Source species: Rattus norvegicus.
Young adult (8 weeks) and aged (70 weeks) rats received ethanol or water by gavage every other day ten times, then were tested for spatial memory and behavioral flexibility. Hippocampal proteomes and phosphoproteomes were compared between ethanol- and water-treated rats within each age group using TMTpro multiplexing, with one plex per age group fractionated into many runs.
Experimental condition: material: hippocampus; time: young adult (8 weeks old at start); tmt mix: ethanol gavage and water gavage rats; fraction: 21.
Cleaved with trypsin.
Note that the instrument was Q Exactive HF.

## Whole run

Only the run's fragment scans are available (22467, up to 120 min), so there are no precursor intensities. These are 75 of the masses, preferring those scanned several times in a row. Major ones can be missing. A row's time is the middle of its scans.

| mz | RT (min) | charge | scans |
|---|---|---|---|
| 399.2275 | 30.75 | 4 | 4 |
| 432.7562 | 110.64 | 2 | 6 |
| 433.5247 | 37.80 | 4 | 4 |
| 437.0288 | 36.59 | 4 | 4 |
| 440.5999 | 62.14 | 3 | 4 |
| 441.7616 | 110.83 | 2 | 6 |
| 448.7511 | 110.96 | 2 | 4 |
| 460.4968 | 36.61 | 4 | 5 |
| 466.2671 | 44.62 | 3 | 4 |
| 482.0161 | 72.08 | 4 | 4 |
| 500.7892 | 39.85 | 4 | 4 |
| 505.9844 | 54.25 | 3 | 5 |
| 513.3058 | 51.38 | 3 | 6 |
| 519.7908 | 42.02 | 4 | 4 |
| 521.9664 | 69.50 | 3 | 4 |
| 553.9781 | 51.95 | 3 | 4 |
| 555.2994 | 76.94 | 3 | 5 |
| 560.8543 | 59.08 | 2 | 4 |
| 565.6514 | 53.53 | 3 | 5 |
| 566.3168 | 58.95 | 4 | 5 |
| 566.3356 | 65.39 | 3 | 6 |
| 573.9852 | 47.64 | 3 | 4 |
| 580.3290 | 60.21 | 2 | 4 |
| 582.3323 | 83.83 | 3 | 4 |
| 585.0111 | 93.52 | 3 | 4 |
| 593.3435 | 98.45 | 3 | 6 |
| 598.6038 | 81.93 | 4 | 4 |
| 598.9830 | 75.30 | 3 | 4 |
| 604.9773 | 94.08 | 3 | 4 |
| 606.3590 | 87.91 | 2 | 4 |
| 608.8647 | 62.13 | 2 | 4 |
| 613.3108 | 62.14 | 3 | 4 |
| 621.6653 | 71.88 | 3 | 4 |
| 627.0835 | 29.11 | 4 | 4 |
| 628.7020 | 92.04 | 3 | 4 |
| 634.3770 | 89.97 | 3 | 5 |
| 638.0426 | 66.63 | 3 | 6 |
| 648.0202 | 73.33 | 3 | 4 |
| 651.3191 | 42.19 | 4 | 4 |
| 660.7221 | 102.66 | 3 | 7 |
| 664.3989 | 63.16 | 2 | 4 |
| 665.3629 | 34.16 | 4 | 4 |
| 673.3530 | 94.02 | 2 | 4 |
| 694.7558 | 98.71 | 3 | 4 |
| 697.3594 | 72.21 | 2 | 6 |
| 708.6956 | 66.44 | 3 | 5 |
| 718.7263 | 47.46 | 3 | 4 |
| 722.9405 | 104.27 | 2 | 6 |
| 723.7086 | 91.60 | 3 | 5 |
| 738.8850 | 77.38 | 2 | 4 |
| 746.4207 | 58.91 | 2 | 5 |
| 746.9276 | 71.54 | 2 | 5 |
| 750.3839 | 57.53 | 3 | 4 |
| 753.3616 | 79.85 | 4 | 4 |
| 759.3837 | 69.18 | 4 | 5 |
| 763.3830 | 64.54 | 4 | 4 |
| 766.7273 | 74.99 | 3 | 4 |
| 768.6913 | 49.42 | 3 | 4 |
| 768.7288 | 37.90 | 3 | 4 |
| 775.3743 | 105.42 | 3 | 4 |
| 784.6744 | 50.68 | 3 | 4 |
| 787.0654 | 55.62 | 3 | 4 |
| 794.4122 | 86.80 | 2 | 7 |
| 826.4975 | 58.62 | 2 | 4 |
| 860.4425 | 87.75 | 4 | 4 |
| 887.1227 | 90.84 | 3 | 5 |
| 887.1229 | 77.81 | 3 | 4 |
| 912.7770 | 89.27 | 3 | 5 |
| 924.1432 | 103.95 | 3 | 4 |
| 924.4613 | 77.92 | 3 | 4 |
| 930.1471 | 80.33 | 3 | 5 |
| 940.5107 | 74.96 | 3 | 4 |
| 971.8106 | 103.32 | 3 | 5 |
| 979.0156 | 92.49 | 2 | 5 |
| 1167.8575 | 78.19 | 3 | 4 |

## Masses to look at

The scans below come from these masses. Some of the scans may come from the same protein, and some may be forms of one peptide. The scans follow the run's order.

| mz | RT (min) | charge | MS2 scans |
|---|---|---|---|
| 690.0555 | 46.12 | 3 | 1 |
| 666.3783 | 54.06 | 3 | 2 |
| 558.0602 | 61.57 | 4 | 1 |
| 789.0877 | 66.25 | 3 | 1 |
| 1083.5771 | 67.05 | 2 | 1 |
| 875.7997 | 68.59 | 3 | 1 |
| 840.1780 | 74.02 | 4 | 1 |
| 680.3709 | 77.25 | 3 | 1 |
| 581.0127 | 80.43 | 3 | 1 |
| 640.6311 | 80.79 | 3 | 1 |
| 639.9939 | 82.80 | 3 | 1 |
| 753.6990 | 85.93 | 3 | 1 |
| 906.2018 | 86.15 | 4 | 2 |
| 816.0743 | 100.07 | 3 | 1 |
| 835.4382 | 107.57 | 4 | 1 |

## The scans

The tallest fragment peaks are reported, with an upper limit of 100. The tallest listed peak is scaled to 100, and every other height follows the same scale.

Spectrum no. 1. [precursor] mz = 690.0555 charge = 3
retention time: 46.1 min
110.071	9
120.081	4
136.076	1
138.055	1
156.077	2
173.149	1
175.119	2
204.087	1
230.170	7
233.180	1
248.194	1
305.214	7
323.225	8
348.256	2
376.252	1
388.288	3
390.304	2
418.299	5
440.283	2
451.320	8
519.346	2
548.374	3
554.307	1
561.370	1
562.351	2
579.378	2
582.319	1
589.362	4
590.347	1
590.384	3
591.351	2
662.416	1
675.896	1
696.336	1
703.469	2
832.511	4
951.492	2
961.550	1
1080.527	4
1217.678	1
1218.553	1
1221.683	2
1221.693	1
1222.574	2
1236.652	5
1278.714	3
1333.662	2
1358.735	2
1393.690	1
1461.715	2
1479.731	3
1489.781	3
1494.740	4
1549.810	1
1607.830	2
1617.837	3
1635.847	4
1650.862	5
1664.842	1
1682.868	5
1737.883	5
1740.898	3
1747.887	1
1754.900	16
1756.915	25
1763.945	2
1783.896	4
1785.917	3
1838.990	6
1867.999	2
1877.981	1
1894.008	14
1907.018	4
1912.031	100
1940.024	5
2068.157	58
Assignments:
451.320	y1
579.378	y2
554.307	y6++
1236.652	y7
1549.810	y10
1650.862	y11
418.299	b1
519.346	b2
590.384	b3
703.469	b4
832.511	b5
961.550	b6
1489.781	b10
1617.837	b11
561.370	y2-H2O
562.351	y2-NH3
390.304	a1
2068.157	precursor
305.214	cleaved tag
ID: [TMTpro]-LTALEERENEQK[TMTpro]
Confidence: 90%

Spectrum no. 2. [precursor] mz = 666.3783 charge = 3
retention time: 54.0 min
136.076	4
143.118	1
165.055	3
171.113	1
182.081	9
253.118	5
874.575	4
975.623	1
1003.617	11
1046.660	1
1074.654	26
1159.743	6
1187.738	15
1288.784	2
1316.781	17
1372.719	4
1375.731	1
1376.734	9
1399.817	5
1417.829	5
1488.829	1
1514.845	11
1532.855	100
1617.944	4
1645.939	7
Assignments:
182.081	y1
253.118	y2
874.575	b2
1003.617	b3
1074.654	b4
1187.738	b5
1316.781	b6
1417.829	b7
1532.855	b8
1645.939	b9
1399.817	b7-H2O
1514.845	b8-H2O
975.623	a3
1046.660	a4
1159.743	a5
1288.784	a6
1617.944	a9
143.118	internal VA-CO
171.113	internal VA
136.076	immonium Y
ID: [TMTpro]-K[TMTpro]HEAIETDIVAY
Confidence: 99%

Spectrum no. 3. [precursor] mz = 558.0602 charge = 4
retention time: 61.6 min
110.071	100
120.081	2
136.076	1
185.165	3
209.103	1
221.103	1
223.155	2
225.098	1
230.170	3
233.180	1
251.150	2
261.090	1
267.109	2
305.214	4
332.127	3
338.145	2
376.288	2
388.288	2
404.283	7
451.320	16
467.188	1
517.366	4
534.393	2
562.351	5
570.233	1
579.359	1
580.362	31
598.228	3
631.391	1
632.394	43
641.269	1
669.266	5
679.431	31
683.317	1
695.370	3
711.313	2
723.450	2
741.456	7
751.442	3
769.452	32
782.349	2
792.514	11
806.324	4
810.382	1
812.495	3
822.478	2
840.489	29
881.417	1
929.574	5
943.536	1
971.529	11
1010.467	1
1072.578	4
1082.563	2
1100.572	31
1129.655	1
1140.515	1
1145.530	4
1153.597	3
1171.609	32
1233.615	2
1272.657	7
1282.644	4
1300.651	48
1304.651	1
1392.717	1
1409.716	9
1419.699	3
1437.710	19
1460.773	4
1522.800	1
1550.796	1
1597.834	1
Assignments:
451.320	y1
580.362	y2
679.431	y3
792.514	y4
929.574	y5
1129.655	y7
695.370	y9++
1460.773	y10
1597.834	y11
404.283	b1
517.366	b2
632.394	b3
769.452	b4
840.489	b5
971.529	b6
1100.572	b7
1171.609	b8
1300.651	b9
1437.710	b10
1550.796	b11
562.351	y2-H2O
751.442	b4-H2O
822.478	b5-H2O
1082.563	b7-H2O
1153.597	b8-H2O
1282.644	b9-H2O
1419.699	b10-H2O
376.288	a1
741.456	a4
812.495	a5
943.536	a6
1072.578	a7
1272.657	a9
1409.716	a10
1522.800	a11
209.103	internal HA
223.155	internal HL-CO
251.150	internal HL
261.090	internal ME
267.109	internal EH
332.127	internal AME
338.145	internal AEH
467.188	internal EAEH
110.071	immonium H
305.214	cleaved tag
ID: [TMTpro]-VLDHAMEAEHLVEK[TMTpro]
Confidence: 99%

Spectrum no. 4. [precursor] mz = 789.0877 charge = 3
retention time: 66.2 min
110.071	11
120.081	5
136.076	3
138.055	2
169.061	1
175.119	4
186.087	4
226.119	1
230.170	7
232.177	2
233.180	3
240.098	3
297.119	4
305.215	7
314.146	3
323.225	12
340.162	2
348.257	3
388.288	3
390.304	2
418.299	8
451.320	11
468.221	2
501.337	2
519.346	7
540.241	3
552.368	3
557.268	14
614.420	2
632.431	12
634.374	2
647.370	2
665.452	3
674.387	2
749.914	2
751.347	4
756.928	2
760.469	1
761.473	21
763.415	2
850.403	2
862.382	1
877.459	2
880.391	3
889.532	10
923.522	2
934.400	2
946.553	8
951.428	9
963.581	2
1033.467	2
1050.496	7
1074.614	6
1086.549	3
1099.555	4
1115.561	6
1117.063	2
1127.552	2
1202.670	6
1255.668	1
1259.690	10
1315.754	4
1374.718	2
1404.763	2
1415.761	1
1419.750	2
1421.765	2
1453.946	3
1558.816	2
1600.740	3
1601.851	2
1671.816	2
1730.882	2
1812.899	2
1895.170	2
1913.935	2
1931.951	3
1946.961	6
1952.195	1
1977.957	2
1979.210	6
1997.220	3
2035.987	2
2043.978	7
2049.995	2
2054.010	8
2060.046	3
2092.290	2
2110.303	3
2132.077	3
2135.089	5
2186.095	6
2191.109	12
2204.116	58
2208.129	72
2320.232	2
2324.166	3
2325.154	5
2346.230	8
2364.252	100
Assignments:
557.268	y6
751.347	y8
880.391	y9
951.428	y10
1050.496	y11
418.299	b1
519.346	b2
632.431	b3
761.473	b4
889.532	b5
946.553	b6
1074.614	b7
1202.670	b8
1315.754	b9
314.146	y3-H2O
540.241	y6-NH3
862.382	y9-H2O
934.400	y10-NH3
1033.467	y11-NH3
501.337	b2-H2O
614.420	b3-H2O
390.304	a1
226.119	internal PGA
340.162	internal PGAN
468.221	internal PGANQ
110.071	immonium H
305.215	cleaved tag
ID: [TMTpro]-LTLEQGQQLVAEGHPGANQA
Confidence: 99%

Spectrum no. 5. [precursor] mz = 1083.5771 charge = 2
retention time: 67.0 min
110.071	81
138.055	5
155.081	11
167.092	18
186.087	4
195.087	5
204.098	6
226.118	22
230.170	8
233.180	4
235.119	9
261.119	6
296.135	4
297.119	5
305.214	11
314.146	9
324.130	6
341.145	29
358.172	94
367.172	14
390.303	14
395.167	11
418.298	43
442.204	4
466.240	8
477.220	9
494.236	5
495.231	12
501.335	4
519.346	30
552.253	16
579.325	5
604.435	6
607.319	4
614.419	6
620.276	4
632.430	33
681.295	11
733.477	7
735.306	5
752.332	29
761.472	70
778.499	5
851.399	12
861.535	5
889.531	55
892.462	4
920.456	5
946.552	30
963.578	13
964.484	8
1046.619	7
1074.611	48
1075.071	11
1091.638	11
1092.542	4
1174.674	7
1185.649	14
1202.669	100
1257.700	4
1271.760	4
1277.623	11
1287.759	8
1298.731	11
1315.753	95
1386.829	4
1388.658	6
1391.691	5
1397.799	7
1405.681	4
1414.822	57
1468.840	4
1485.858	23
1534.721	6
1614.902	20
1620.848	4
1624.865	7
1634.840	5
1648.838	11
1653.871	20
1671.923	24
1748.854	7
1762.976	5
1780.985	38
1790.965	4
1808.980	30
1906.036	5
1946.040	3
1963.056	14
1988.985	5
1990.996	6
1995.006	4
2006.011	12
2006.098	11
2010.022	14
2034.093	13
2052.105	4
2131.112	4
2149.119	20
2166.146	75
Against scan 4, this peptide measures about 199.10 Da lighter. Shared peaks include scan 4's b2, b3, b4, b5, b6, b7, b8 and b9. Moved by the same mass: that scan's y6 to 358.172 (y4 here), y8 to 552.253 (y6 here), y9 to 681.295 (y7 here), y10 to 752.332 (y8 here), y11 to 851.399 (y9 here).
Assignments:
204.098	y2
261.119	y3
358.172	y4
495.231	y5
552.253	y6
681.295	y7
752.332	y8
851.399	y9
964.484	y10
1092.542	y11
1277.623	y13
1405.681	y14
1534.721	y15
1748.854	y17
418.298	b1
519.346	b2
632.430	b3
761.472	b4
889.531	b5
946.552	b6
1074.611	b7
1202.669	b8
1315.753	b9
1414.822	b10
1485.858	b11
1614.902	b12
1671.923	b13
1808.980	b14
1906.036	b15
1963.056	b16
2034.093	b17
186.087	y2-H2O
341.145	y4-NH3
735.306	y8-NH3
1388.658	y14-NH3
501.335	b2-H2O
614.419	b3-H2O
1185.649	b8-NH3
1298.731	b9-NH3
1397.799	b10-NH3
1468.840	b11-NH3
1790.965	b14-H2O
1946.040	b16-NH3
390.303	a1
604.435	a3
733.477	a4
861.535	a5
1046.619	a7
1174.674	a8
1287.759	a9
1386.829	a10
1780.985	a14
2006.098	a17
1075.071	precursor-NH3++
2166.146	precursor
155.081	internal PG
167.092	internal GH-CO
195.087	internal GH
226.118	internal PGA
235.119	internal HP
314.146	internal QGQ
324.130	internal EGH
395.167	internal AEGH
442.204	internal QGQQ
110.071	immonium H
305.214	cleaved tag
ID: [TMTpro]-LTLEQGQQLVAEGHPGAN
Confidence: 99%

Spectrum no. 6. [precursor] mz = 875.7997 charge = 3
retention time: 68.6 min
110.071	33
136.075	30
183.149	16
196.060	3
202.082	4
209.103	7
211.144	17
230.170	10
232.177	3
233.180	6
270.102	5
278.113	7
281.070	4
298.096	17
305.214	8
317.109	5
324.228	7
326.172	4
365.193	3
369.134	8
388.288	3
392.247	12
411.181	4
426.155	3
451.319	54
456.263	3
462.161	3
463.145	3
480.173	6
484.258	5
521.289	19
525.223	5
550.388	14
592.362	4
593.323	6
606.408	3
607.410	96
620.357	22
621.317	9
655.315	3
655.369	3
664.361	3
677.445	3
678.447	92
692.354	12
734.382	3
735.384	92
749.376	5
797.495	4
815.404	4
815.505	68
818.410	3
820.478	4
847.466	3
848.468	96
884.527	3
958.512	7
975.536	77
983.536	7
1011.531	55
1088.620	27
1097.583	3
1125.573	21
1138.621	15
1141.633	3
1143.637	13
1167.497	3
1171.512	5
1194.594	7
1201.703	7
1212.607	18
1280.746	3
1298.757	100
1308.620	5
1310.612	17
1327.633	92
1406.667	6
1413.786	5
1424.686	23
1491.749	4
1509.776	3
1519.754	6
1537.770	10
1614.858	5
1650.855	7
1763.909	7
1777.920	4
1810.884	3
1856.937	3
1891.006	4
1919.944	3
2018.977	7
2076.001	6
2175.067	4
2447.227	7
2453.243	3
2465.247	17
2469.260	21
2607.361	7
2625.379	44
Assignments:
451.319	y1
550.388	y2
607.410	y3
678.447	y4
815.505	y5
975.536	y6
1088.620	y7
1201.703	y8
1298.757	y9
1413.786	y10
1614.858	y12
1777.920	y13
1891.006	y14
392.247	b1
521.289	b2
620.357	b3
735.384	b4
848.468	b5
1011.531	b6
1125.573	b7
1212.607	b8
1327.633	b9
1424.686	b10
1537.770	b11
1650.855	b12
1810.884	b13
2018.977	b15
2076.001	b16
2175.067	b17
958.512	y6-NH3
1194.594	b8-H2O
1310.612	b9-NH3
1406.667	b10-H2O
1519.754	b11-H2O
592.362	a3
820.478	a5
983.536	a6
1097.583	a7
1509.776	a11
2625.379	precursor
183.149	internal PL-CO
202.082	internal NS
209.103	internal HA
211.144	internal PL
270.102	internal C[Carbamidomethyl]H-CO
278.113	internal YN
298.096	internal C[Carbamidomethyl]H
317.109	internal NSD
324.228	internal PLI
326.172	internal DPL
365.193	internal HAGV
369.134	internal C[Carbamidomethyl]HA
411.181	internal IC[Carbamidomethyl]H
426.155	internal C[Carbamidomethyl]HAG
480.173	internal YNSD
484.258	internal PLIC[Carbamidomethyl]
621.317	internal PLIC[Carbamidomethyl]H
692.354	internal PLIC[Carbamidomethyl]HA
110.071	immonium H
136.075	immonium Y
305.214	cleaved tag
ID: [TMTpro]-SEVDLYNSDPLIC[Carbamidomethyl]HAGVK[TMTpro]
Confidence: 99%

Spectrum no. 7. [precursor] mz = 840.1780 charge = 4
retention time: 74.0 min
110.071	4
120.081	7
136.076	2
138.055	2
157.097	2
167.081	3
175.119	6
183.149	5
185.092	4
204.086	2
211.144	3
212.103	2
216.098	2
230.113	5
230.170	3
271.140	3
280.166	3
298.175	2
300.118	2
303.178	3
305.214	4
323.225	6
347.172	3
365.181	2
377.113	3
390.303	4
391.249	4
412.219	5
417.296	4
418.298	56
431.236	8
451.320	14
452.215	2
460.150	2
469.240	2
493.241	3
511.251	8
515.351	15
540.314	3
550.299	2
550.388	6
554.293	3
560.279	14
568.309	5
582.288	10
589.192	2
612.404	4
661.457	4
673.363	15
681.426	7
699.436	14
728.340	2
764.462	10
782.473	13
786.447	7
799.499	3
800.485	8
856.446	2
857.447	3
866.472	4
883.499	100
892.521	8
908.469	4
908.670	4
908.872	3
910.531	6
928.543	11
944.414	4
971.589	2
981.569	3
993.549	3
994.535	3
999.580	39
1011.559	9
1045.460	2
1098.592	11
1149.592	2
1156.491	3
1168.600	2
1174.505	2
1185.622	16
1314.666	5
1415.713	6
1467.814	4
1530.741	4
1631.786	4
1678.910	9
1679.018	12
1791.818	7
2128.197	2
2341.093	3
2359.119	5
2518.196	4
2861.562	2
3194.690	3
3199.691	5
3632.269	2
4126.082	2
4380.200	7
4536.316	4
Assignments:
175.119	y1
303.178	y2
431.236	y3
560.279	y4
673.363	y5
786.447	y6
883.499	y7
1011.559	y8
1098.592	y9
1185.622	y10
1314.666	y11
1415.713	y12
1530.741	y13
1631.786	y14
1791.818	y15
2359.119	y21
418.298	b1
515.351	b2
612.404	b3
699.436	b4
800.485	b5
928.543	b6
999.580	b7
1467.814	b12
866.472	y7-NH3
993.549	y8-H2O
994.535	y8-NH3
1168.600	y10-NH3
2341.093	y21-H2O
681.426	b4-H2O
782.473	b5-H2O
910.531	b6-H2O
981.569	b7-H2O
390.303	a1
971.589	a7
157.097	internal GV
167.081	internal PS-H2O
183.149	internal PL-CO
185.092	internal PS
211.144	internal PL
212.103	internal TQ-H2O
216.098	internal SQ
230.113	internal TQ
271.140	internal NGV
280.166	internal PSI-H2O
298.175	internal PSI
377.113	internal C[Carbamidomethyl]TD
412.219	internal PSIN
469.240	internal PSING
511.251	internal PPSTQ
568.309	internal PSINGV
582.288	internal PPSTQA
305.214	cleaved tag
ID: [TMTpro]-LPPSTQAPSINGVC[Carbamidomethyl]TDTESSQPLLEQQR
Confidence: 99%

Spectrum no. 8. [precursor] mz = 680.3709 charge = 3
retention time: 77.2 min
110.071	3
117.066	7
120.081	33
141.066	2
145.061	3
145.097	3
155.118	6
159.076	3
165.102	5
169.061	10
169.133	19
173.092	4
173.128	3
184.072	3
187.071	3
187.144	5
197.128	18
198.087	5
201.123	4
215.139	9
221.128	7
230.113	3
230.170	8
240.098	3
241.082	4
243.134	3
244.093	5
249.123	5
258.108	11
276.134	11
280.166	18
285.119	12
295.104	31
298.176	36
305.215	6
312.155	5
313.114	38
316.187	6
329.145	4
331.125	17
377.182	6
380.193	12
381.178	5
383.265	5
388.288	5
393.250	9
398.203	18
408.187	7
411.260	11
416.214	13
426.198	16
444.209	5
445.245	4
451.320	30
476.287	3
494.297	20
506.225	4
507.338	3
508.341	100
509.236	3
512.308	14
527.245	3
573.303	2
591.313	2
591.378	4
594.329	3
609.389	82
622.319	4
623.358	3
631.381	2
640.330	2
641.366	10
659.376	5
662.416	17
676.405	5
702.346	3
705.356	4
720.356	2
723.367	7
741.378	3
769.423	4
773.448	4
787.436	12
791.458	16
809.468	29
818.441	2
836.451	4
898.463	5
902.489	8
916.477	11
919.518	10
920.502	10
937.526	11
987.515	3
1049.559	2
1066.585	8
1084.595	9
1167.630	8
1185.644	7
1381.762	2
Assignments:
451.320	y1
508.341	y2
609.389	y3
809.468	y5
937.526	y6
1084.595	y7
1185.644	y8
187.071	b2
244.093	b3
331.125	b4
444.209	b5
640.330	b7
741.378	b8
591.378	y3-H2O
662.416	y4-H2O
791.458	y5-H2O
919.518	y6-H2O
920.502	y6-NH3
1066.585	y7-H2O
1167.630	y8-H2O
1381.762	y10-H2O
169.061	b2-H2O
313.114	b4-H2O
426.198	b5-H2O
622.319	b7-H2O
723.367	b8-H2O
836.451	b9-H2O
159.076	a2
416.214	a5
117.066	internal GS-CO
145.061	internal GS
145.097	internal AT-CO
169.133	internal PV-CO
173.092	internal AT
173.128	internal SI-CO
187.144	internal TL-CO
197.128	internal PV
201.123	internal SI
215.139	internal TL
221.128	internal TF-CO
230.113	internal ATG
240.098	internal QE-H2O
249.123	internal TF
258.108	internal QE
276.134	internal FQ
280.166	internal SIP-H2O
298.176	internal SIP
316.187	internal TLT
329.145	internal QEA
377.182	internal TFQ
411.260	internal IPVT
506.225	internal TFQE
512.308	internal PVTLT
659.376	internal PVTLTF
120.081	immonium F
305.215	cleaved tag
ID: EGGSIPVTLTFQEATGK[TMTpro]
Confidence: 99%

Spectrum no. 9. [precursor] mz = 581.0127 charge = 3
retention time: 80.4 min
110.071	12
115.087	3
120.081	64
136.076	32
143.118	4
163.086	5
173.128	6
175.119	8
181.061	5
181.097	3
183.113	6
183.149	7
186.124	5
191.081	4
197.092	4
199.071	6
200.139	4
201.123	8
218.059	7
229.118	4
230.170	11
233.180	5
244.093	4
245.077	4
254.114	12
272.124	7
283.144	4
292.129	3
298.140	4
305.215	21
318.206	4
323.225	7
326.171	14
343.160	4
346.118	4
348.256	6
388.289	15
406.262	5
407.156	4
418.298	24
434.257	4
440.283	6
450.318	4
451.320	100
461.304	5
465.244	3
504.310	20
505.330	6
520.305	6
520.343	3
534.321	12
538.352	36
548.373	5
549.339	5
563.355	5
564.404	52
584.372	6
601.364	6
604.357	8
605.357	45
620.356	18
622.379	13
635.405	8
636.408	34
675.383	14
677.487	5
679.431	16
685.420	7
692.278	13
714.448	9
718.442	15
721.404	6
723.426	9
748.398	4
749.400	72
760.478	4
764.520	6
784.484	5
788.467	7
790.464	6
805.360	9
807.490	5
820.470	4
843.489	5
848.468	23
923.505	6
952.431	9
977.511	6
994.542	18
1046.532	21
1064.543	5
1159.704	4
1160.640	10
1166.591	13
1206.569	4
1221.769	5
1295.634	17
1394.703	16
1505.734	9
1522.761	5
Assignments:
451.320	y1
564.404	y2
677.487	y3
764.520	y4
406.262	b1
505.330	b2
620.356	b3
749.400	b4
848.468	b5
977.511	b6
1064.543	b7
1046.532	b7-H2O
721.404	a4
820.470	a5
305.215	cleaved tag
ID: [TMTpro]-TVDEVESLIK[TMTpro]
Confidence: 99%

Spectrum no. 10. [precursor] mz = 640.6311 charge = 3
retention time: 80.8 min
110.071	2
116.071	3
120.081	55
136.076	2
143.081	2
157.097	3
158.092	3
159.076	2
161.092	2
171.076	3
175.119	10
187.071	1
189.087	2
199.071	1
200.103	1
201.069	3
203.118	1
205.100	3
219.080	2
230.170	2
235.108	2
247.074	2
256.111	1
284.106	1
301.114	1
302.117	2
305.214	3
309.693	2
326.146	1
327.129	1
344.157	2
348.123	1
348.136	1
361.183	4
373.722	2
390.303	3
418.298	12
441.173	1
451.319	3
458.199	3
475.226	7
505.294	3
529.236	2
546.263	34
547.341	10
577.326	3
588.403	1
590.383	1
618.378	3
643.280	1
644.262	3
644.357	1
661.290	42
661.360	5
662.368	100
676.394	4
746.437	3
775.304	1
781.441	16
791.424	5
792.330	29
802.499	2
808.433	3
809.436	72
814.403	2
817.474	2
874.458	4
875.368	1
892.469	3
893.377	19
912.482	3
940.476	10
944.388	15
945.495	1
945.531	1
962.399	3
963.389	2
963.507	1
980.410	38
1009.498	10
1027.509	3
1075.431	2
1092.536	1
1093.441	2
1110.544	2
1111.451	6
Assignments:
175.119	y1
361.183	y3
475.226	y4
546.263	y5
661.290	y6
792.330	y7
893.377	y8
980.410	y9
1111.451	y10
418.298	b1
547.341	b2
662.368	b3
809.436	b4
940.476	b5
1027.509	b6
158.092	y1-NH3
344.157	y3-NH3
458.199	y4-NH3
529.236	y5-NH3
643.280	y6-H2O
644.262	y6-NH3
775.304	y7-NH3
875.368	y8-H2O
962.399	y9-H2O
963.389	y9-NH3
1093.441	y10-H2O
644.357	b3-H2O
791.424	b4-H2O
1009.498	b6-H2O
1110.544	b7-H2O
390.303	a1
781.441	a4
912.482	a5
159.076	internal DA-CO
161.092	internal ST-CO
171.076	internal ST-H2O
187.071	internal DA
189.087	internal ST
201.069	internal MS-H2O
219.080	internal MS
247.074	internal MD
301.114	internal DAN
348.123	internal TMD
120.081	immonium F
305.214	cleaved tag
ID: [TMTpro]-LEDFMSTMDANGER
Confidence: 99%

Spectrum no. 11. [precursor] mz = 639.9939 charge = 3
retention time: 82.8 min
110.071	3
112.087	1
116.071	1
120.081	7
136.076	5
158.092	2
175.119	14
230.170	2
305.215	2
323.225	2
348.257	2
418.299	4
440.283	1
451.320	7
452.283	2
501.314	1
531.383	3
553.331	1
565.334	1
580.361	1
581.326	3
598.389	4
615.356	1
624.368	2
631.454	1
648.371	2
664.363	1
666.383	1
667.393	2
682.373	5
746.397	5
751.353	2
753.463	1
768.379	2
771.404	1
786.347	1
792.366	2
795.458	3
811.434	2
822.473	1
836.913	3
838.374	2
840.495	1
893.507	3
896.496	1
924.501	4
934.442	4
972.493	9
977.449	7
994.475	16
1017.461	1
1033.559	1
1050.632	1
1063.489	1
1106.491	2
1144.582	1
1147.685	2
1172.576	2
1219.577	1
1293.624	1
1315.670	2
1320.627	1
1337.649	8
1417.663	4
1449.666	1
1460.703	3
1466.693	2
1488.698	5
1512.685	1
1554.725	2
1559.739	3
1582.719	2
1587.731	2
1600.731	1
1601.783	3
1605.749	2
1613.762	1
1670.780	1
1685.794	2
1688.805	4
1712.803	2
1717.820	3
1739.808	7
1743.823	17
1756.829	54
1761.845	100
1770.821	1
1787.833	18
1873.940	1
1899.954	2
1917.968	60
Assignments:
175.119	y1
501.314	y5
615.356	y6
746.397	y7
994.475	y9
1337.649	y12
1466.693	y13
452.283	b1
581.326	b2
682.373	b3
795.458	b4
924.501	b5
1172.576	b7
1417.663	b9
1488.698	b10
1601.783	b11
158.092	y1-NH3
977.449	y9-NH3
1106.491	y10-NH3
1219.577	y11-NH3
1320.627	y12-NH3
1449.666	y13-NH3
664.363	b3-H2O
553.331	a2
1144.582	a7
1460.703	a10
1917.968	precursor
112.087	immonium R-NH3
120.081	immonium F
305.215	cleaved tag
ID: [TMTpro]-FETLEPEMNALAAR + a sodium ion in place of a proton (+21.982 Da) (site open)
Confidence: 90%

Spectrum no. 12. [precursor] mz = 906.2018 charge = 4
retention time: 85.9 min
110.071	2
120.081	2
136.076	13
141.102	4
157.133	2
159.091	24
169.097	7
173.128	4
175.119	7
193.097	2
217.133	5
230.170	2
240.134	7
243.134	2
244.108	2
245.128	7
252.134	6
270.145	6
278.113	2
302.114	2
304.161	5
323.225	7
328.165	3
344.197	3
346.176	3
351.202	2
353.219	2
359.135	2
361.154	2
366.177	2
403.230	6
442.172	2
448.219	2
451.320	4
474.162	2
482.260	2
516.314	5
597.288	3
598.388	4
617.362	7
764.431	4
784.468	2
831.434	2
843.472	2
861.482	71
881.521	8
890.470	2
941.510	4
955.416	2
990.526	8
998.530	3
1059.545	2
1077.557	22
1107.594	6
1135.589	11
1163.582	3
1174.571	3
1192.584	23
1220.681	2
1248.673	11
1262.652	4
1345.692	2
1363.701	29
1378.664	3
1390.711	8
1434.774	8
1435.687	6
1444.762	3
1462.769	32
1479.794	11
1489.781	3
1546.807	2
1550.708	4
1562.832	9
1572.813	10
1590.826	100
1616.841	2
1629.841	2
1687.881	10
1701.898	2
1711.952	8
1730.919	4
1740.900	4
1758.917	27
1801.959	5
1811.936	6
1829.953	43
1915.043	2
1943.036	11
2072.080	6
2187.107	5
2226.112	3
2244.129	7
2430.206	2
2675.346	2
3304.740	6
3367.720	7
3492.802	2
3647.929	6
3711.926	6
Assignments:
175.119	y1
304.161	y2
403.230	y3
516.314	y4
617.362	y5
764.431	y6
861.482	y7
990.526	y8
1077.557	y9
1192.584	y10
1378.664	y11
1435.687	y12
1550.708	y13
941.510	b5
998.530	b6
1135.589	b7
1248.673	b8
1363.701	b9
1462.769	b10
1590.826	b11
1687.881	b12
1758.917	b13
1829.953	b14
1943.036	b15
2072.080	b16
2187.107	b17
2244.129	b18
2430.206	b19
843.472	y7-H2O
1059.545	y9-H2O
1174.571	y10-H2O
1345.692	b9-H2O
1444.762	b10-H2O
1572.813	b11-H2O
1740.900	b13-H2O
1811.936	b14-H2O
2226.112	b18-H2O
1107.594	a7
1220.681	a8
1434.774	a10
1562.832	a11
1730.919	a13
1801.959	a14
1915.043	a15
141.102	internal PA-CO
169.097	internal PA
217.133	internal PF-CO
240.134	internal PAA
243.134	internal LE
244.108	internal GW
245.128	internal PF
302.114	internal WD
328.165	internal PFT-H2O
346.176	internal PFT
353.219	internal PAAL
359.135	internal DGW
366.177	internal HLD
474.162	internal DGWD
482.260	internal PAALE
597.288	internal PAALED
110.071	immonium H
120.081	immonium F
136.076	immonium Y
159.091	immonium W
ID: [TMTpro]-TVC[Carbamidomethyl]IYGHLDVQPAALEDGWDSEPFTLVER
Confidence: 99%

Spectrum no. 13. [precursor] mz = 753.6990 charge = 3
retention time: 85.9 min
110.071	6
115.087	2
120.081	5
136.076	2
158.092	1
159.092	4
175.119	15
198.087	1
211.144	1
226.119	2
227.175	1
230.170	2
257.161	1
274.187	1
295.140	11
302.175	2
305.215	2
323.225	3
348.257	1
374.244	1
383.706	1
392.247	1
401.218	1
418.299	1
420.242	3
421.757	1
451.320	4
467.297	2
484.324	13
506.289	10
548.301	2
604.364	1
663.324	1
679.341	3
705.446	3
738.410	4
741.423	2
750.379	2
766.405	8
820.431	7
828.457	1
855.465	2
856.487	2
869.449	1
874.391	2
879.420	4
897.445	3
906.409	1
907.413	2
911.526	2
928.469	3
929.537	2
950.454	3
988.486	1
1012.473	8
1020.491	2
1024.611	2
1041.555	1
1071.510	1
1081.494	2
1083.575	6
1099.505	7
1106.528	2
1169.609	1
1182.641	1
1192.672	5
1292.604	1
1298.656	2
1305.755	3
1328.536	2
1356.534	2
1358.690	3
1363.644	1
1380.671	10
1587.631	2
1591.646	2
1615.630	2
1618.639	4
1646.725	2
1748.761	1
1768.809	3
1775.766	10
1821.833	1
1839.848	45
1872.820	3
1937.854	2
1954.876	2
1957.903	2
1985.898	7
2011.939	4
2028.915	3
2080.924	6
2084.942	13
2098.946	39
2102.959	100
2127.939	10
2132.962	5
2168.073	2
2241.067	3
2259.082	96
Assignments: none made
ID: no peptide assigned

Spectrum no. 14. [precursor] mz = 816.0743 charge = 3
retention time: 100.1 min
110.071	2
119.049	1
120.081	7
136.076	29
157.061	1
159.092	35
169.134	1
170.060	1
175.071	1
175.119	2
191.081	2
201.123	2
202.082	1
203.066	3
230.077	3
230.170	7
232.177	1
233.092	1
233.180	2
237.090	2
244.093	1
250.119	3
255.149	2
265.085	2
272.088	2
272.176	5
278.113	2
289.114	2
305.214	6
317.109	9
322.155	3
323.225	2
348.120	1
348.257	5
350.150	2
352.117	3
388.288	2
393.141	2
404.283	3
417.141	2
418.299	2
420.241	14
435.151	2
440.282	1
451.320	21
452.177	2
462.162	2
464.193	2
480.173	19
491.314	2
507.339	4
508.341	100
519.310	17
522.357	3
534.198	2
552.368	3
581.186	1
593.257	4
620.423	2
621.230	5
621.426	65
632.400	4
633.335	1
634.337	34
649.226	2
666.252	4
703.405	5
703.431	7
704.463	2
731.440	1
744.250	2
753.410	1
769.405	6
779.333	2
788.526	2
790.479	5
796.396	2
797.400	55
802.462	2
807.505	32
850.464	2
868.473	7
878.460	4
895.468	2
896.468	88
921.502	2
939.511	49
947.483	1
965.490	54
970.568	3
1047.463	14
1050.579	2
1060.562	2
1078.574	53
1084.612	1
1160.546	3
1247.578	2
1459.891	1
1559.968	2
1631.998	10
Assignments:
451.320	y1
508.341	y2
621.426	y3
807.505	y4
970.568	y5
1084.612	y6
420.241	b1
519.310	b2
634.337	b3
797.400	b4
896.468	b5
1047.463	b6
1160.546	b7
1247.578	b8
790.479	y4-NH3
878.460	b5-H2O
491.314	a2
769.405	a4
868.473	a5
175.071	internal SD-CO
201.123	internal IS
202.082	internal DN-CO
203.066	internal SD
230.077	internal DN
237.090	internal C[Trioxidation]I-CO
250.119	internal NY-CO
265.085	internal C[Trioxidation]I
278.113	internal NY
317.109	internal SDN
322.155	internal YW-CO
350.150	internal YW
352.117	internal C[Trioxidation]IS
393.141	internal DNY
464.193	internal NYW
480.173	internal SDNY
136.076	immonium Y
159.092	immonium W
305.214	cleaved tag
ID: [TMTpro]-DVDYVC[Trioxidation]ISDNYWLGK[TMTpro]
Confidence: 90%

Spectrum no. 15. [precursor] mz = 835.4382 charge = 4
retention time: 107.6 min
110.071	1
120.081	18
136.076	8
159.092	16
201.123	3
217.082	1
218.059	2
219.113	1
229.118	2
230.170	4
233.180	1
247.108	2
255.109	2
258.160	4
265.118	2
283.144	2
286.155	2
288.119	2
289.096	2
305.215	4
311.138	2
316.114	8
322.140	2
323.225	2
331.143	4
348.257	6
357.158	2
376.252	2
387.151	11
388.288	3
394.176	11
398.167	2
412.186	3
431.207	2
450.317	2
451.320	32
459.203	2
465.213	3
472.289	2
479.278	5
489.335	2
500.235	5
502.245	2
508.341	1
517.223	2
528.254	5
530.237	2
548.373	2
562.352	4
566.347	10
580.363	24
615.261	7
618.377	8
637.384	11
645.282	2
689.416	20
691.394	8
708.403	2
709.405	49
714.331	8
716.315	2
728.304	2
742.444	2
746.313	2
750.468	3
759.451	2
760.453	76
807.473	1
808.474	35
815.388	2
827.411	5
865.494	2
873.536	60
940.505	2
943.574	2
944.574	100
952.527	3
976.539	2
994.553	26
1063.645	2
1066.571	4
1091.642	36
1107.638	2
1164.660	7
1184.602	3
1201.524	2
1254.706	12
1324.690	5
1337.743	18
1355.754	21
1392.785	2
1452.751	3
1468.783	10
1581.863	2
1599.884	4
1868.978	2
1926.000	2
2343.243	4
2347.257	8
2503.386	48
Assignments:
451.320	y1
580.363	y2
709.405	y3
808.474	y4
994.553	y5
1107.638	y6
1164.660	y7
1324.690	y8
1452.751	y10
376.252	b1
489.335	b2
618.377	b3
689.416	b4
760.453	b5
873.536	b6
944.574	b7
1091.642	b8
1254.706	b9
1355.754	b10
1599.884	b12
562.352	y2-H2O
691.394	y3-H2O
976.539	y5-H2O
742.444	b5-H2O
1337.743	b10-H2O
1468.783	b11-H2O
1581.863	b12-H2O
1868.978	b15-H2O
1926.000	b16-H2O
348.257	a1
1063.645	a8
201.123	internal LS
217.082	internal SE
218.059	internal C[Carbamidomethyl]G
219.113	internal AF
229.118	internal VE
247.108	internal YT-H2O
258.160	internal WV-CO
265.118	internal YT
283.144	internal FY-CO
286.155	internal WV
288.119	internal SEA
289.096	internal GAC[Carbamidomethyl]
311.138	internal FY
331.143	internal C[Carbamidomethyl]GL
394.176	internal FYT-H2O
412.186	internal FYT
517.223	internal C[Carbamidomethyl]GLW
120.081	immonium F
136.076	immonium Y
159.092	immonium W
305.215	cleaved tag
ID: [TMTpro]-ALEAALAFYTMLSEAGAC[Carbamidomethyl]GLWVEEK[TMTpro]
Confidence: 99%

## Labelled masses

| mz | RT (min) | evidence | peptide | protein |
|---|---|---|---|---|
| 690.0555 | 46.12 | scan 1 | [TMTpro]-LTALEERENEQK[TMTpro] | Sptbn2 |
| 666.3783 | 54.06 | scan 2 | [TMTpro]-K[TMTpro]HEAIETDIVAY | Sptbn2 |
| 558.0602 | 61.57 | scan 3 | [TMTpro]-VLDHAMEAEHLVEK[TMTpro] | Sptbn2 |
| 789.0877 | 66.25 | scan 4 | [TMTpro]-LTLEQGQQLVAEGHPGANQA | Sptbn2 |
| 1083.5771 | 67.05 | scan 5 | [TMTpro]-LTLEQGQQLVAEGHPGAN | Sptbn2 |
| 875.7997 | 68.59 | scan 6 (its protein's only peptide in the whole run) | [TMTpro]-SEVDLYNSDPLIC[Carbamidomethyl]HAGVK[TMTpro] | Mgll (rests on one peptide) |
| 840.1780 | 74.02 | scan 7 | [TMTpro]-LPPSTQAPSINGVC[Carbamidomethyl]TDTESSQPLLEQQR | Sptbn2 |
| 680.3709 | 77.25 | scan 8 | EGGSIPVTLTFQEATGK[TMTpro] | Cndp2 |
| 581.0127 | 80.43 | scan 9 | [TMTpro]-TVDEVESLIK[TMTpro] | Sptbn2 |
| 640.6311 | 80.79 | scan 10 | [TMTpro]-LEDFMSTMDANGER | Sptbn2 |
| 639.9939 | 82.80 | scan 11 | [TMTpro]-FETLEPEMNALAAR, carrying a sodium ion in place of a proton (+21.982 Da) at an undetermined site | Sptbn2 |
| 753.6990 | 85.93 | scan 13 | unknown | - |
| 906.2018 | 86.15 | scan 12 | [TMTpro]-TVC[Carbamidomethyl]IYGHLDVQPAALEDGWDSEPFTLVER | Cndp2 |
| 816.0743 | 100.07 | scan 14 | [TMTpro]-DVDYVC[Trioxidation]ISDNYWLGK[TMTpro] | Cndp2 |
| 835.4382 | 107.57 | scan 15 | [TMTpro]-ALEAALAFYTMLSEAGAC[Carbamidomethyl]GLWVEEK[TMTpro] | Sptbn2 |

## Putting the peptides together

- Scans 1, 2, 3, 4, 5, 7, 9, 10, 11 and 15: 10 peptides of Spectrin beta chain, non-erythrocytic 2 (Sptbn2, Q9QWN8). These scans cover residues 296-309, 466-477, 699-718, 847-871, 894-907, 1214-1227, 2044-2053, 2075-2086 and 2130-2157 of its 2388 residues.
- Scans 8, 12 and 14: 3 peptides of Cytosolic non-specific dipeptidase (Cndp2, Q6Q0N1). These scans cover residues 93-121, 187-201 and 414-430 of its 475 residues.